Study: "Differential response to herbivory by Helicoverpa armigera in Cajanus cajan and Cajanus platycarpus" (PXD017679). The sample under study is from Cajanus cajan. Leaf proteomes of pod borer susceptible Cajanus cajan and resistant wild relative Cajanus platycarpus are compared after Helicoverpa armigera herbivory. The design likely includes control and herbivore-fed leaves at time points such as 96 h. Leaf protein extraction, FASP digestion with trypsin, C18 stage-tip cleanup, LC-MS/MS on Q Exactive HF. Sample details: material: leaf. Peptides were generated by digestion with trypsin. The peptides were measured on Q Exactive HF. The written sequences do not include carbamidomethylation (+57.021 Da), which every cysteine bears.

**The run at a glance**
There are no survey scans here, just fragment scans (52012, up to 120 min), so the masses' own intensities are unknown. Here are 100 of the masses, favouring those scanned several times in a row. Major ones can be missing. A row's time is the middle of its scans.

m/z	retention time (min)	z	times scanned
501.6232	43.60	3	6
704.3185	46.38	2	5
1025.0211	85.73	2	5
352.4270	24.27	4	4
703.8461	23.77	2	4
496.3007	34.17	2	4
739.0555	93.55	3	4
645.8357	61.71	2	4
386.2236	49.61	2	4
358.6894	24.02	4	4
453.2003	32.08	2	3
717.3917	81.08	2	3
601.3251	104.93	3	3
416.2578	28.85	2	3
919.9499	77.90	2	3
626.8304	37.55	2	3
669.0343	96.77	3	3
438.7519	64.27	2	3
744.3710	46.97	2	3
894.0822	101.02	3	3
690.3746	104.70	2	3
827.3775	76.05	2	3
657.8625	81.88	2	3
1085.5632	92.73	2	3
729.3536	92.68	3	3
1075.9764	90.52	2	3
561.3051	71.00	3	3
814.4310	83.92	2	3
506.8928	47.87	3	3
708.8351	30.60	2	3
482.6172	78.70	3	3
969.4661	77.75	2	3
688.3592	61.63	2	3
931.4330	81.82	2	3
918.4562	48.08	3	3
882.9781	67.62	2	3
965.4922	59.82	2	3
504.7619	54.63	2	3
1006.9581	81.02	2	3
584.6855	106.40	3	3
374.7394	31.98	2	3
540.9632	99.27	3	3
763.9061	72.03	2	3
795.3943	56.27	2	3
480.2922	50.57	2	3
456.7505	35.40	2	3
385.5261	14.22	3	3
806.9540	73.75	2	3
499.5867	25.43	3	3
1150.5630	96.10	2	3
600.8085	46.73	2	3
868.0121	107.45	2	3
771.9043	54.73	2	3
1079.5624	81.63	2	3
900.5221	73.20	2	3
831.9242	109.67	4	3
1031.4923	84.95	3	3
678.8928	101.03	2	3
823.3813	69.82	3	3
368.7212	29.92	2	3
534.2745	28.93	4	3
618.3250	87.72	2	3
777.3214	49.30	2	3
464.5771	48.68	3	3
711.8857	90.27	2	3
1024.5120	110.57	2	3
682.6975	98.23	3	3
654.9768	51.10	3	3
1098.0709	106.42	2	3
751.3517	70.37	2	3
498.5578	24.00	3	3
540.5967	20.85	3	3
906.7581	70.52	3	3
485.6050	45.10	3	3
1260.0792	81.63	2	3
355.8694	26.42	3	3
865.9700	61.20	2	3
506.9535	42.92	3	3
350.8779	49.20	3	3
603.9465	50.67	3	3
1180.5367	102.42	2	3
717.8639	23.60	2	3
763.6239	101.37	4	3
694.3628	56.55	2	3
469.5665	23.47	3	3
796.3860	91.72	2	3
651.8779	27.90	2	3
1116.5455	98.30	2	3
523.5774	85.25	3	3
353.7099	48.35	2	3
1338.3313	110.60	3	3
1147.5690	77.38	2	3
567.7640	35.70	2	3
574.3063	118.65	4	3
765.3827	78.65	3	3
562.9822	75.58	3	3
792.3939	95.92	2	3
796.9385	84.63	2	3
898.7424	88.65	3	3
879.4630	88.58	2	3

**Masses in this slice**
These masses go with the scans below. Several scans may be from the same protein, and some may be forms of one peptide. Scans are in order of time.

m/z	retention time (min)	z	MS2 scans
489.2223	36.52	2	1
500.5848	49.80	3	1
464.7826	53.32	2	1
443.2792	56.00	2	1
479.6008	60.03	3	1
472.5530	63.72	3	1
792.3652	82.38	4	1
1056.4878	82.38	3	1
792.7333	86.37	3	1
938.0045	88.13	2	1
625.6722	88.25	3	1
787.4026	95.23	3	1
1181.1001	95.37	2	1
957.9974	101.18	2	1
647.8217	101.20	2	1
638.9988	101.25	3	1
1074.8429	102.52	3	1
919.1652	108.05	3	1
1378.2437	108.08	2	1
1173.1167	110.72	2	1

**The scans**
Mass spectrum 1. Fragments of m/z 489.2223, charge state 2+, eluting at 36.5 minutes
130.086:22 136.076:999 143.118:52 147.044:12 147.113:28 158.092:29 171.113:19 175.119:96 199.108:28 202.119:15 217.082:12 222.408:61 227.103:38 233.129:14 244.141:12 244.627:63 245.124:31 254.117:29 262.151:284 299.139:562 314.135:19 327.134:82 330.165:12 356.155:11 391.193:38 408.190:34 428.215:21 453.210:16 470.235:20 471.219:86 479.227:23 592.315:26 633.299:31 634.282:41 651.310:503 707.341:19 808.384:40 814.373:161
Annotation:
- y1+, 175.119
- y2+, 262.151
- y3+, 391.193
- y4++, 244.627
- y5+, 651.310
- y6+, 814.373
- b2+, 327.134
- y1-NH3+, 158.092
- y2-H2O+, 244.141
- y2-NH3+, 245.124
- y4-H2O+, 470.235
- y4-NH3+, 471.219
- y5-H2O+, 633.299
- y5-NH3+, 634.282
- a2+, 299.139
- internal-PE-CO, 199.108
- internal-ES, 217.082
- internal-PE, 227.103
- internal-PES, 314.135
- immonium Y, 136.076
Candidate: YYYPESR
Assignment confidence: confident

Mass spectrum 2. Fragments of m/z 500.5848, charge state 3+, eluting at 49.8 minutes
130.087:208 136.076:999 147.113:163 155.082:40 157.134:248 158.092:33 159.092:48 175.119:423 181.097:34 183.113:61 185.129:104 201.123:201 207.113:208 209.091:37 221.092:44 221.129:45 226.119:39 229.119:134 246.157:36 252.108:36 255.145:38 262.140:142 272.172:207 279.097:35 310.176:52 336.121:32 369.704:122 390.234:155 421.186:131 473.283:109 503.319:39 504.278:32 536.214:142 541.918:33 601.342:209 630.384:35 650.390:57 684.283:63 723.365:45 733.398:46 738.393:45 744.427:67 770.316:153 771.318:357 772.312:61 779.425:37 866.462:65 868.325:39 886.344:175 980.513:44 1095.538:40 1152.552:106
Annotation:
- y1+, 147.113
- y2+, 262.140
- y3+, 390.234
- y4+, 503.319
- y5+, 650.390
- y6+, 779.425
- y7+, 866.462
- y8+, 980.513
- y9+, 1095.538
- y10+, 1152.552
- b2+, 185.129
- y1-NH3+, 130.087
- a2+, 157.134
- internal-YGD, 336.121
- internal-FIKD, 504.278
- immonium Y, 136.076
Candidate: LAYGDNSEFIKDK
Assignment confidence: confident

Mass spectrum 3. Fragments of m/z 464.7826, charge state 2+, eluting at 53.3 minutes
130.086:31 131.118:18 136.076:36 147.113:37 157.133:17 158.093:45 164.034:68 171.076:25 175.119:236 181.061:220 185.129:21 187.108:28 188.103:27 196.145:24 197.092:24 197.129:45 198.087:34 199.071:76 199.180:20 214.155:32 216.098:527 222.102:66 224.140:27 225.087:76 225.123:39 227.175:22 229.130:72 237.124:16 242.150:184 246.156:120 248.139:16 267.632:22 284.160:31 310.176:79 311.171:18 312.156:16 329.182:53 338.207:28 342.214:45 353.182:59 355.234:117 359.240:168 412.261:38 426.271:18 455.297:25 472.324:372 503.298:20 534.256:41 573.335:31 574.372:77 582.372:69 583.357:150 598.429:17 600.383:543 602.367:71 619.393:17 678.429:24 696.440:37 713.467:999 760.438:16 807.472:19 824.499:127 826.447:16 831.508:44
Annotation:
- y1+, 175.119
- y2+, 246.156
- y3+, 359.240
- y4+, 472.324
- y5+, 600.383
- y6+, 713.467
- b2+, 216.098
- b3+, 329.182
- y1-NH3+, 158.093
- y2-NH3+, 229.130
- y3-NH3+, 342.214
- y4-NH3+, 455.297
- y5-NH3+, 583.357
- y6-NH3+, 696.440
- y7-NH3+, 824.499
- b2-H2O+, 198.087
- b2-NH3+, 199.071
- b3-H2O+, 311.171
- b3-NH3+, 312.156
- a2+, 188.103
- internal-IA-CO, 157.133
- internal-IA, 185.129
- internal-LI-CO, 199.180
- internal-QL-CO, 214.155
- internal-LI, 227.175
- internal-QL, 242.150
- internal-LQL, 355.234
- internal-QLIA, 426.271
Candidate: SQLQLIAR
Assignment confidence: confident

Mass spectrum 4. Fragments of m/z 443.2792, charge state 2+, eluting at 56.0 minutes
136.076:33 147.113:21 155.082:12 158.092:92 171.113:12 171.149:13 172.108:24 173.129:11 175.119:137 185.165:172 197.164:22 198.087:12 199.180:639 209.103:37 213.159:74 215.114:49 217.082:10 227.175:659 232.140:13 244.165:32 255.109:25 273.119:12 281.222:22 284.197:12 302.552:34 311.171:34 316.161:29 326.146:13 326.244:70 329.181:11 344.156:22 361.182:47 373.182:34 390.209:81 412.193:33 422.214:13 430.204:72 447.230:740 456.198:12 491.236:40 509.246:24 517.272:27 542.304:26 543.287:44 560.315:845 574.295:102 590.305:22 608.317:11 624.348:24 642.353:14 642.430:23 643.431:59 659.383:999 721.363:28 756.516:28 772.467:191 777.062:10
Annotation:
- y1+, 175.119
- y2+, 232.140
- y4+, 390.209
- y5+, 447.230
- y6+, 560.315
- y7+, 659.383
- y8+, 772.467
- b2+, 227.175
- b3+, 326.244
- y1-NH3+, 158.092
- y2-NH3+, 215.114
- y3-NH3+, 316.161
- y4-NH3+, 373.182
- y5-NH3+, 430.204
- y6-H2O+, 542.304
- y6-NH3+, 543.287
- y7-NH3+, 642.353
- a2+, 199.180
- internal-LG, 171.113
- internal-LV-CO, 185.165
- internal-LV, 213.159
- internal-GGTG, 273.119
- internal-LGGT, 329.181
Candidate: ILVLGGTGR
Assignment confidence: confident
Further peaks fit a co-eluting peptide: AHGGVSVFGGVGER (3+, m/z 443.56): b2+ 209.103, y3+ 361.182, b5+ 422.214, b6+ 509.246, y5+ 517.272, y6+ 574.295, b7+ 608.317, y7+ 721.363

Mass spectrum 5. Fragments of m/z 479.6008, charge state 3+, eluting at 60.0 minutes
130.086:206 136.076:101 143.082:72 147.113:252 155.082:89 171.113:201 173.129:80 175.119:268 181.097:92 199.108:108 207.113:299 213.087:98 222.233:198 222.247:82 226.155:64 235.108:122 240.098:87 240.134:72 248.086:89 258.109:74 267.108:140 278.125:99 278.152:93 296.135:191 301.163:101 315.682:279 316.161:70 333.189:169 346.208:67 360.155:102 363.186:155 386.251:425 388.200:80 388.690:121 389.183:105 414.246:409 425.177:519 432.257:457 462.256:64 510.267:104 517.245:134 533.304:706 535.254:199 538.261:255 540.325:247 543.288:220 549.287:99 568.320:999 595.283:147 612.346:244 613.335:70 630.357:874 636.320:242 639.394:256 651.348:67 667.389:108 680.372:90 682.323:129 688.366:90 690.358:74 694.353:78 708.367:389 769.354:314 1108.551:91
Annotation:
- y1+, 175.119
- y3+, 333.189
- y4+, 432.257
- y5+, 533.304
- y6+, 630.357
- y6++, 315.682
- b3+, 296.135
- b4+, 425.177
- b5+, 538.261
- b6+, 651.348
- b7+, 708.367
- y3-NH3+, 316.161
- y4-H2O+, 414.246
- y6-H2O+, 612.346
- y6-NH3+, 613.335
- b3-H2O+, 278.125
- b7-H2O+, 690.358
- a5+, 510.267
- a7+, 680.372
- internal-LG, 171.113
- internal-PT-H2O, 181.097
- internal-PT, 199.108
- internal-HE, 267.108
Candidate: SAHEILGVPTVSAR
Assignment confidence: confident
Further peaks fit a co-eluting peptide: RGSIPGVSFEQMK (3+, m/z 479.25): y1+ 147.113, y2+ 278.152, b3+ 301.163, y4+ 535.254, b6+ 568.320, b7+ 667.389, y5+ 682.323, y6+ 769.354

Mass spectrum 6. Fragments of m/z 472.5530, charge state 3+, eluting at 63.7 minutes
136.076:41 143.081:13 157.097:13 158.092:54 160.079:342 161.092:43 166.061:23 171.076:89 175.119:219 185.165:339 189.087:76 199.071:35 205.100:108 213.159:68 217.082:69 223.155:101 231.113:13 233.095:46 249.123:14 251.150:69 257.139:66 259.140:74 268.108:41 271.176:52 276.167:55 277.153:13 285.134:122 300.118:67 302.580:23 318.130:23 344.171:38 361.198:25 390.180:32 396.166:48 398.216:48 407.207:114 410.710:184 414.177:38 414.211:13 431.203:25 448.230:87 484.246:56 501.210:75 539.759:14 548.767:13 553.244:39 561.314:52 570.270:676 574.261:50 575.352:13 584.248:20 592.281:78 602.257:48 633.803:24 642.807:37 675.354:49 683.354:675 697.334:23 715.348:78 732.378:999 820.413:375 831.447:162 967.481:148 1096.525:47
Annotation:
- y1+, 175.119
- y2+, 276.167
- y3+, 407.207
- y4+, 570.270
- y5+, 683.354
- y6+, 820.413
- y6++, 410.710
- y7+, 967.481
- y7++, 484.246
- y8+, 1096.525
- y8++, 548.767
- y9++, 592.281
- y10++, 642.807
- b2+, 233.095
- y1-NH3+, 158.092
- y2-NH3+, 259.140
- y3-NH3+, 390.180
- y4-NH3+, 553.244
- y8-H2O++, 539.759
- y10-H2O++, 633.803
- a2+, 205.100
- internal-TS-CO, 161.092
- internal-TS-H2O, 171.076
- internal-TS, 189.087
- internal-SE-H2O, 199.071
- internal-SE, 217.082
- internal-HI-CO, 223.155
- internal-HI, 251.150
- internal-FH-CO, 257.139
- internal-IY, 277.153
- internal-FH, 285.134
- internal-TSE-H2O, 300.118
- internal-TSE, 318.130
- internal-EFH-H2O, 396.166
- internal-FHI, 398.216
- internal-EFH, 414.177
- internal-HIY, 414.211
- internal-SEFH, 501.210
- immonium Y, 136.076
Candidate: MTSEFHIYMTR
Assignment confidence: confident

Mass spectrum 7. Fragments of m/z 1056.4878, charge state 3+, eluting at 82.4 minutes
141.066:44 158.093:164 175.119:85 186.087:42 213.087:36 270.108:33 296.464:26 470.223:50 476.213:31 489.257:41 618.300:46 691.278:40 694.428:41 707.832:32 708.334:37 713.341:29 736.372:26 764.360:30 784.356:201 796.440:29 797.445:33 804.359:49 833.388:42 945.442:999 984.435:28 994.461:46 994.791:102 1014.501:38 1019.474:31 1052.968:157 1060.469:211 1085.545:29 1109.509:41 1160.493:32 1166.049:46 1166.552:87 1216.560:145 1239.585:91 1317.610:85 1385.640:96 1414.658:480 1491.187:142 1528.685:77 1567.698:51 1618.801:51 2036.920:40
Annotation:
- y1+, 175.119
- y3+, 489.257
- y4+, 618.300
- y7+, 945.442
- y8+, 1060.469
- y10+, 1216.560
- y11+, 1317.610
- y12+, 1414.658
- y12++, 707.832
- y14++, 833.388
- y17++, 984.435
- y18++, 1052.968
- y19++, 1109.509
- y20++, 1166.049
- y21++, 1239.585
- y26++, 1491.187
- y26+++, 994.461
- b2+, 186.087
- a2+, 158.093
- internal-PD, 213.087
- internal-PDG, 270.108
- internal-PTGVD, 470.223
- y12++ M+1, 708.334
- y26+++ M+1, 994.791
- y20++ M+1, 1166.552
Candidate: NAPDGSFFLLHACAHNPTGVDPTEEQWR via the M+1 peak
Assignment confidence: confident

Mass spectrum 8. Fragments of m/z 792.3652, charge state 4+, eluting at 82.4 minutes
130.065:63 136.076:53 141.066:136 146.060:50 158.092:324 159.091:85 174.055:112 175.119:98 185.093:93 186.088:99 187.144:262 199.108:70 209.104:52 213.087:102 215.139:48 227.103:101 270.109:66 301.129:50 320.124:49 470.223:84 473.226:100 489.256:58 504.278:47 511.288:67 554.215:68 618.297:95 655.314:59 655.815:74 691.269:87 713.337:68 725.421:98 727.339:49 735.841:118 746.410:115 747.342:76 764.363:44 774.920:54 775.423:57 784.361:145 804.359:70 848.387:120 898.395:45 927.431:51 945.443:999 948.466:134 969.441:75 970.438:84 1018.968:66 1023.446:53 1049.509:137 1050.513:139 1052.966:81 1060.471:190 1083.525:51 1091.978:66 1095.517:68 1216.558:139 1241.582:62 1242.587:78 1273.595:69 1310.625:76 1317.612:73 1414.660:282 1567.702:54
Annotation:
- y1+, 175.119
- y3+, 489.256
- y4+, 618.297
- y5+, 747.342
- y6+, 848.387
- y7+, 945.443
- y7++, 473.226
- y8+, 1060.471
- y10+, 1216.558
- y11+, 1317.612
- y12+, 1414.660
- y18++, 1052.966
- b2+, 186.088
- y7-H2O+, 927.431
- a2+, 158.092
- internal-PD-CO, 185.093
- internal-PT, 199.108
- internal-HA, 209.104
- internal-PD, 213.087
- internal-PDG, 270.109
- internal-PTGVD, 470.223
- immonium W, 159.091
Candidate: NAPDGSFFLLHACAHNPTGVDPTEEQWR
Assignment confidence: fairly confident

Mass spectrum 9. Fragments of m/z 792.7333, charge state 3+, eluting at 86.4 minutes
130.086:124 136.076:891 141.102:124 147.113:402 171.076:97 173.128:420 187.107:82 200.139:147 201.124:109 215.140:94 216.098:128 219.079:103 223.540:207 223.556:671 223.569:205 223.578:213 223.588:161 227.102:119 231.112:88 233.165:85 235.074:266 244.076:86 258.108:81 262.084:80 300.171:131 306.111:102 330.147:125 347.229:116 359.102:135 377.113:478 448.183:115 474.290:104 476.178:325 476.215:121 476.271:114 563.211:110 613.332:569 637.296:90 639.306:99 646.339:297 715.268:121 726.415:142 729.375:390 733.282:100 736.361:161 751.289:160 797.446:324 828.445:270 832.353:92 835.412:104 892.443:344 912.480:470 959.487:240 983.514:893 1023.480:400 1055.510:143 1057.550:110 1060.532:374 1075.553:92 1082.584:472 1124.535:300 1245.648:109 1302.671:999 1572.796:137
Annotation:
- y1+, 147.113
- y3+, 347.229
- y4+, 476.271
- y5+, 613.332
- y6+, 726.415
- y7+, 797.446
- y8+, 912.480
- y9+, 983.514
- y10+, 1082.584
- y11+, 1245.648
- y12+, 1302.671
- y15+, 1572.796
- b2+, 201.124
- b5+, 476.215
- y1-NH3+, 130.086
- b3-H2O+, 330.147
- a2+, 173.128
- internal-NT, 216.098
- internal-M[Oxidation]A, 219.079
- internal-SM[Oxidation], 235.074
- internal-ADA, 258.108
- internal-SM[Oxidation]A, 306.111
- immonium Y, 136.076
Candidate: ISM[Oxidation]AGLNTGNVGYVADAIHEVTK
Assignment confidence: confident

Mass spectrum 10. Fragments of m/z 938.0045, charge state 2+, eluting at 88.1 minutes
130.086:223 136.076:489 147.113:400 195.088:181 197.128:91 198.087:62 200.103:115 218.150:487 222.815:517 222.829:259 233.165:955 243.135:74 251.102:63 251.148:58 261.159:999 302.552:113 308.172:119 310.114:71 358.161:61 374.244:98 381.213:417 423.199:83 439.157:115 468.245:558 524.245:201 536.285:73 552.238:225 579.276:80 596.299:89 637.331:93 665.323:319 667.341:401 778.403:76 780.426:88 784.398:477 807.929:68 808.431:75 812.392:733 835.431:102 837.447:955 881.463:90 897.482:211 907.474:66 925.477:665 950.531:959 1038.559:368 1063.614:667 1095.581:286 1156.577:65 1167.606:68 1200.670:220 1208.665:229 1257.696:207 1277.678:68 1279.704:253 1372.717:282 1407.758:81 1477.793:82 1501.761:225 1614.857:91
Annotation: none
Candidate: no confident match

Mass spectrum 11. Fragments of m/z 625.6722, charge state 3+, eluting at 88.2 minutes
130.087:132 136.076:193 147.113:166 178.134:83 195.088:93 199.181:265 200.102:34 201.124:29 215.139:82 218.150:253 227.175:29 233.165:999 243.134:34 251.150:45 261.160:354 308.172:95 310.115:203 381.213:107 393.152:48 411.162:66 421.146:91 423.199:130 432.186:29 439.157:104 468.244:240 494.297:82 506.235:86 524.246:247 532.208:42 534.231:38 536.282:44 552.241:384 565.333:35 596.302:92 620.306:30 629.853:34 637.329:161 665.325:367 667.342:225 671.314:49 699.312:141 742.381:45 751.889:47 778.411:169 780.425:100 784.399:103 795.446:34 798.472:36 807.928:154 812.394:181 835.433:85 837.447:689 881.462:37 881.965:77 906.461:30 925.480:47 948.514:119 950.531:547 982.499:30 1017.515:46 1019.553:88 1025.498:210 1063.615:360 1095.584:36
Annotation: none
Candidate: no confident match

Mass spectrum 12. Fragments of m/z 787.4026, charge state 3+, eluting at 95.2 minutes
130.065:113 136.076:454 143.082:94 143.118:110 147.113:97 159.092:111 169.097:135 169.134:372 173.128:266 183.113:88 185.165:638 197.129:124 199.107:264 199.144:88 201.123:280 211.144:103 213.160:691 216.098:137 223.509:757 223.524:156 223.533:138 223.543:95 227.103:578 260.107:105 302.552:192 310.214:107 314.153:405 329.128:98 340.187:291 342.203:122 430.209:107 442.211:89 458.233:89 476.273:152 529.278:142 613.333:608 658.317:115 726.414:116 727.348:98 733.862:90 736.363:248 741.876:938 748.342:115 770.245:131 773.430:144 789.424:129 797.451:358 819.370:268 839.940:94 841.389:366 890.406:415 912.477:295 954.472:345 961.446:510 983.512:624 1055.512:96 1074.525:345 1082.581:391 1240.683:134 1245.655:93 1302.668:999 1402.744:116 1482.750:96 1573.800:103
Relative to scan 9, this peptide measures about 15.99 Da lighter. Recurring here: scan 9's y5+, y6+, y7+, y8+, y9+, y10+, y11+ and y12+.
Annotation:
- y1+, 147.113
- y4+, 476.273
- y5+, 613.333
- y6+, 726.414
- y7+, 797.451
- y8+, 912.477
- y9+, 983.512
- y10+, 1082.581
- y11+, 1245.655
- y12+, 1302.668
- b2+, 201.123
- b2-H2O+, 183.113
- b3-H2O+, 314.153
- b5-H2O+, 442.211
- a2+, 173.128
- internal-MAG, 260.107
- immonium Y, 136.076
Candidate: ISMAGLNTGNVGYVADAIHEVTK
Assignment confidence: confident

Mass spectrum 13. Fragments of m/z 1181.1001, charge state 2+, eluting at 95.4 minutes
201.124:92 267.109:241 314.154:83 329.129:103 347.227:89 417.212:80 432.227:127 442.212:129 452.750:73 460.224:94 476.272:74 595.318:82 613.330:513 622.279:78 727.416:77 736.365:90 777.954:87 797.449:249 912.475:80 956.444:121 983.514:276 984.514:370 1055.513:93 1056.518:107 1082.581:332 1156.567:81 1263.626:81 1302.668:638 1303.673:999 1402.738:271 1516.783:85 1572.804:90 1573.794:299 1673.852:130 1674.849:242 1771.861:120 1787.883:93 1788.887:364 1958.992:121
Annotation:
- y3+, 347.227
- y4+, 476.272
- y5+, 613.330
- y7+, 797.449
- y8+, 912.475
- y9+, 983.514
- y10+, 1082.581
- y12+, 1302.668
- y15+, 1572.804
- y16+, 1673.852
- y17+, 1787.883
- b2+, 201.124
- b5+, 460.224
- y5-H2O+, 595.318
- b3-H2O+, 314.154
- b5-H2O+, 442.212
- a5+, 432.227
- internal-HE, 267.109
- y9+ M+1, 984.514
- y12+ M+1, 1303.673
- y16+ M+1, 1674.849
- y17+ M+1, 1788.887
Candidate: ISMAGLNTGNVGYVADAIHEVTK via the M+1 peak
Assignment confidence: fairly confident

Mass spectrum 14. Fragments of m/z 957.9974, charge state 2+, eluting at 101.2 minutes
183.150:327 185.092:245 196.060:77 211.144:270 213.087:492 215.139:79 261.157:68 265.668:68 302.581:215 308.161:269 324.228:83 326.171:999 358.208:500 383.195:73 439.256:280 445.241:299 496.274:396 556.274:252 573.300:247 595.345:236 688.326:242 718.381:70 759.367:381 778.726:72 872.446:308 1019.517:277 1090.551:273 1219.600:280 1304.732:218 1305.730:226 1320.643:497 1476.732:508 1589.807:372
Annotation:
- y2+, 261.157
- y3+, 358.208
- y4+, 445.241
- y5+, 573.300
- y6+, 688.326
- y7+, 759.367
- y8+, 872.446
- y9+, 1019.517
- y10+, 1090.551
- y11+, 1219.600
- y12+, 1320.643
- y14+, 1476.732
- y15+, 1589.807
- b2+, 213.087
- b3+, 326.171
- b4+, 439.256
- b5+, 496.274
- b6+, 595.345
- y5-NH3+, 556.274
- b3-H2O+, 308.161
- a2+, 185.092
- internal-PI-CO, 183.150
- internal-PI, 211.144
- internal-PIL, 324.228
Candidate: DPILGVTEAFLADQSPNK
Assignment confidence: confident

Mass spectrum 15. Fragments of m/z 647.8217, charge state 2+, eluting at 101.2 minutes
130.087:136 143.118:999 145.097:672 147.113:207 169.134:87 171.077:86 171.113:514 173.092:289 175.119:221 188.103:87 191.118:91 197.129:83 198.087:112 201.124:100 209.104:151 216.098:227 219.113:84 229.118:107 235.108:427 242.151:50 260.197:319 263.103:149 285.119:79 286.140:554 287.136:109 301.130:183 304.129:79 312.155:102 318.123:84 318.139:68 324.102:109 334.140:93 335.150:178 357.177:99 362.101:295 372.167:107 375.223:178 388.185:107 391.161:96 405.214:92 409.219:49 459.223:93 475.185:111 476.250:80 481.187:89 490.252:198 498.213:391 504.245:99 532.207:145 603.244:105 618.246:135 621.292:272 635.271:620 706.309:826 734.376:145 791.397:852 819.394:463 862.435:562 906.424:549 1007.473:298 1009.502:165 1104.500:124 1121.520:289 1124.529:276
Annotation:
- y1+, 147.113
- y2+, 260.197
- y3+, 375.223
- y4+, 490.252
- y5+, 621.292
- y6+, 734.376
- y7+, 791.397
- y8+, 862.435
- y9+, 1009.502
- y10+, 1124.529
- b2+, 171.113
- b3+, 286.140
- b5+, 504.245
- y1-NH3+, 130.087
- a2+, 143.118
- a5+, 476.250
- internal-AGL, 242.151
- internal-DFA, 334.140
- internal-MDD, 362.101
- internal-DFAG, 391.161
- internal-LMDD, 475.185
Candidate: GLDFAGLMDDIK
Assignment confidence: confident

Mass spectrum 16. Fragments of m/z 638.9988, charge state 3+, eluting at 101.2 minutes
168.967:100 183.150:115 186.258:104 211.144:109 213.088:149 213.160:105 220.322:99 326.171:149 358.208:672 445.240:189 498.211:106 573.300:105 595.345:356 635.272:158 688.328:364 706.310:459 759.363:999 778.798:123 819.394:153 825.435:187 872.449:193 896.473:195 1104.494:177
The same neutral mass as scan 14, at another charge and at about the same time. The peaks in common include that scan's b3+, b6+, y3+, y4+, y5+, y6+, y7+ and y8+.
Annotation:
- y3+, 358.208
- y4+, 445.240
- y5+, 573.300
- y6+, 688.328
- y7+, 759.363
- y8+, 872.449
- b2+, 213.088
- b3+, 326.171
- b6+, 595.345
- b8+, 825.435
- b9+, 896.473
- internal-PI-CO, 183.150
- internal-PI, 211.144
Candidate: DPILGVTEAFLADQSPNK
Assignment confidence: confident

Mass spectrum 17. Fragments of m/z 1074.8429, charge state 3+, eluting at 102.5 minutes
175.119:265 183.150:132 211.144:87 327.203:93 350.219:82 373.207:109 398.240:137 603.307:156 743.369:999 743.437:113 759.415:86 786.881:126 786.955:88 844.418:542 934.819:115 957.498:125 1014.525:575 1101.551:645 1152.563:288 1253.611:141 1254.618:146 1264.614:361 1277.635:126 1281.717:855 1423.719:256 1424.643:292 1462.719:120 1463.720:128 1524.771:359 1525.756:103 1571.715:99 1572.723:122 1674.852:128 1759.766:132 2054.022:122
Annotation:
- y1+, 175.119
- y6+, 743.369
- y7+, 844.418
- y8+, 957.498
- y9+, 1014.525
- y10+, 1101.551
- y11+, 1264.614
- y12+, 1424.643
- y13+, 1571.715
- y15+, 1759.766
- b13+, 1462.719
- internal-PL-CO, 183.150
- internal-PL, 211.144
- b13+ M+1, 1463.720
- y13+ M+1, 1572.723
Candidate: GSPLSWQHITNQIGMFCYSGLTPEQVDR via the M+1 peak
Assignment confidence: leaning
Other contenders: GSPLSWQHITN[Deamidated]QIGMFCYSGLTPEQVDR [doubtful]

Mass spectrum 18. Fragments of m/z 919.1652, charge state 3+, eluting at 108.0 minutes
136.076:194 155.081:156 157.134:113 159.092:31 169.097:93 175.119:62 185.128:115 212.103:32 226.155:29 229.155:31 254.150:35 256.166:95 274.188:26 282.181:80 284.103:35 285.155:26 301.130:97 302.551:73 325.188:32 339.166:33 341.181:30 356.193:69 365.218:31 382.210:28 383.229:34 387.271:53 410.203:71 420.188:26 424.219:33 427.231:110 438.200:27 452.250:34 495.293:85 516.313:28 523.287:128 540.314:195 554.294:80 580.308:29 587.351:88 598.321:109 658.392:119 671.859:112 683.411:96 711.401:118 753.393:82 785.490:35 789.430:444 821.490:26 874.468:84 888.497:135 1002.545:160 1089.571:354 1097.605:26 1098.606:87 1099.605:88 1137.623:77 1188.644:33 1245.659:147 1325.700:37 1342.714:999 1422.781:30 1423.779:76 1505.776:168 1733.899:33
Annotation:
- y1+, 175.119
- y2+, 274.188
- y3+, 387.271
- y4+, 516.313
- y5+, 587.351
- y6+, 658.392
- y7+, 789.430
- y8+, 888.497
- y9+, 1002.545
- y10+, 1089.571
- y11+, 1188.644
- y12+, 1245.659
- y13+, 1342.714
- y13++, 671.859
- y14+, 1505.776
- y14++, 753.393
- b2+, 185.128
- b3+, 256.166
- b6+, 540.314
- b9+, 821.490
- b13+, 1137.623
- y13-NH3+, 1325.700
- b5-NH3+, 424.219
- b6-NH3+, 523.287
- a2+, 157.134
- internal-PG, 155.081
- internal-PA, 169.097
- internal-PGV, 254.150
- internal-PAI, 282.181
- internal-ANV, 285.155
- internal-PGVS, 341.181
- internal-AANV, 356.193
- internal-ANVP, 382.210
- internal-PAIT, 383.229
- internal-PGVSNV, 554.294
- immonium Y, 136.076
Candidate: AIAANVPAITTGGIYPGVSNVMAAELVR
Assignment confidence: confident

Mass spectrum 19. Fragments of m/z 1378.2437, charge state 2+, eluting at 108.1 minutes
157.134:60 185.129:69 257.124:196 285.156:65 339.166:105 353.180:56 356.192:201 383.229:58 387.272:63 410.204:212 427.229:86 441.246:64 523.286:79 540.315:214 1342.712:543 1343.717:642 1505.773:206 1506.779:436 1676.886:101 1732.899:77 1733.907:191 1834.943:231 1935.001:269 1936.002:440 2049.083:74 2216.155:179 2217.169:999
Same neutral mass as scan 18, at another charge and at about the same time. Shared peaks include that scan's b2+, b6+, y3+, y13+ and y14+.
Annotation:
- y3+, 387.272
- y13+, 1342.712
- y14+, 1505.773
- y17+, 1732.899
- y19+, 1935.001
- y22+, 2216.155
- b2+, 185.129
- b5+, 441.246
- b6+, 540.315
- b6-NH3+, 523.286
- a2+, 157.134
- internal-AAN, 257.124
- internal-ANV, 285.156
- internal-AANV, 356.192
- internal-PAIT, 383.229
- y13+ M+1, 1343.717
- y19+ M+1, 1936.002
Candidate: AIAANVPAITTGGIYPGVSNVMAAELVR
Assignment confidence: fairly confident

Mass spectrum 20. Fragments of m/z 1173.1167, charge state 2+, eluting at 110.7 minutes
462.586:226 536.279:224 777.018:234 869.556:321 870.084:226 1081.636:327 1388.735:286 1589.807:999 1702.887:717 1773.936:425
Annotation:
- y8+, 869.556
- y10+, 1081.636
- y12+, 1388.735
- y14+, 1589.807
- y15+, 1702.887
- y16+, 1773.936
Candidate: VGGSTAVALSNFCPDLQILVAGR
Assignment confidence: fairly confident

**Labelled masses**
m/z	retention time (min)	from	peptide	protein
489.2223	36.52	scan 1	YYYPESR	Aspartate aminotransferase (A0A151TL27)
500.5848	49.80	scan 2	LAYGDNSEFIKDK	Aspartate aminotransferase (A0A151TL27)
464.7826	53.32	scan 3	SQLQLIAR	Aspartate aminotransferase (A0A151TL27)
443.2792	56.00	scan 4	ILVLGGTGR	Saccharopine dehydrogenase NADP binding domain-containing protein (A0A151TLY9)
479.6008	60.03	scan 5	SAHEILGVPTVSAR	Saccharopine dehydrogenase NADP binding domain-containing protein (A0A151TLY9)
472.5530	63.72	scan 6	MTSEFHIYMTR	Aspartate aminotransferase (A0A151TL27)
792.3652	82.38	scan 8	NAPDGSFFLLHACAHNPTGVDPTEEQWR	Aspartate aminotransferase (A0A151TL27)
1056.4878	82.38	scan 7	NAPDGSFFLLHACAHNPTGVDPTEEQWR via the M+1 peak	Aspartate aminotransferase (A0A151TL27)
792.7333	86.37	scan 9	ISM[Oxidation]AGLNTGNVGYVADAIHEVTK	Aspartate aminotransferase (A0A151TL27)
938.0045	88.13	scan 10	no label	-
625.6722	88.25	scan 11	no label	-
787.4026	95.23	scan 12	ISMAGLNTGNVGYVADAIHEVTK	Aspartate aminotransferase (A0A151TL27)
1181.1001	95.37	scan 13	ISMAGLNTGNVGYVADAIHEVTK via the M+1 peak	Aspartate aminotransferase (A0A151TL27)
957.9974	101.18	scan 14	DPILGVTEAFLADQSPNK	Aspartate aminotransferase (A0A151TL27)
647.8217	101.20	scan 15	GLDFAGLMDDIK	Aspartate aminotransferase (A0A151TL27)
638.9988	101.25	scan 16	DPILGVTEAFLADQSPNK	Aspartate aminotransferase (A0A151TL27)
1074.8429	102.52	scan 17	GSPLSWQHITNQIGMFCYSGLTPEQVDR via the M+1 peak (uncertain)	Aspartate aminotransferase (A0A151TL27)
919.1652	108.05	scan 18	AIAANVPAITTGGIYPGVSNVMAAELVR	Saccharopine dehydrogenase NADP binding domain-containing protein (A0A151TLY9)
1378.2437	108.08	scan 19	AIAANVPAITTGGIYPGVSNVMAAELVR	Saccharopine dehydrogenase NADP binding domain-containing protein (A0A151TLY9)
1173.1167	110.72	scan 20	VGGSTAVALSNFCPDLQILVAGR	Saccharopine dehydrogenase NADP binding domain-containing protein (A0A151TLY9)

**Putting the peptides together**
- Scans 1, 2, 3, 6, 7, 8, 9, 12, 13, 14, 15, 16 and 17: 9 peptides of Aspartate aminotransferase (KK1_024105, A0A151TL27). These scans cover residues 36-53, 105-117, 173-219, 298-305, 358-396 and 400-422 of its 424 residues.
- Scans 4, 5, 18, 19 and 20: 4 peptides of Saccharopine dehydrogenase NADP binding domain-containing protein (KK1_021672, A0A151TLY9). These scans cover residues 43-74, 159-186 and 267-280 of its 429 residues.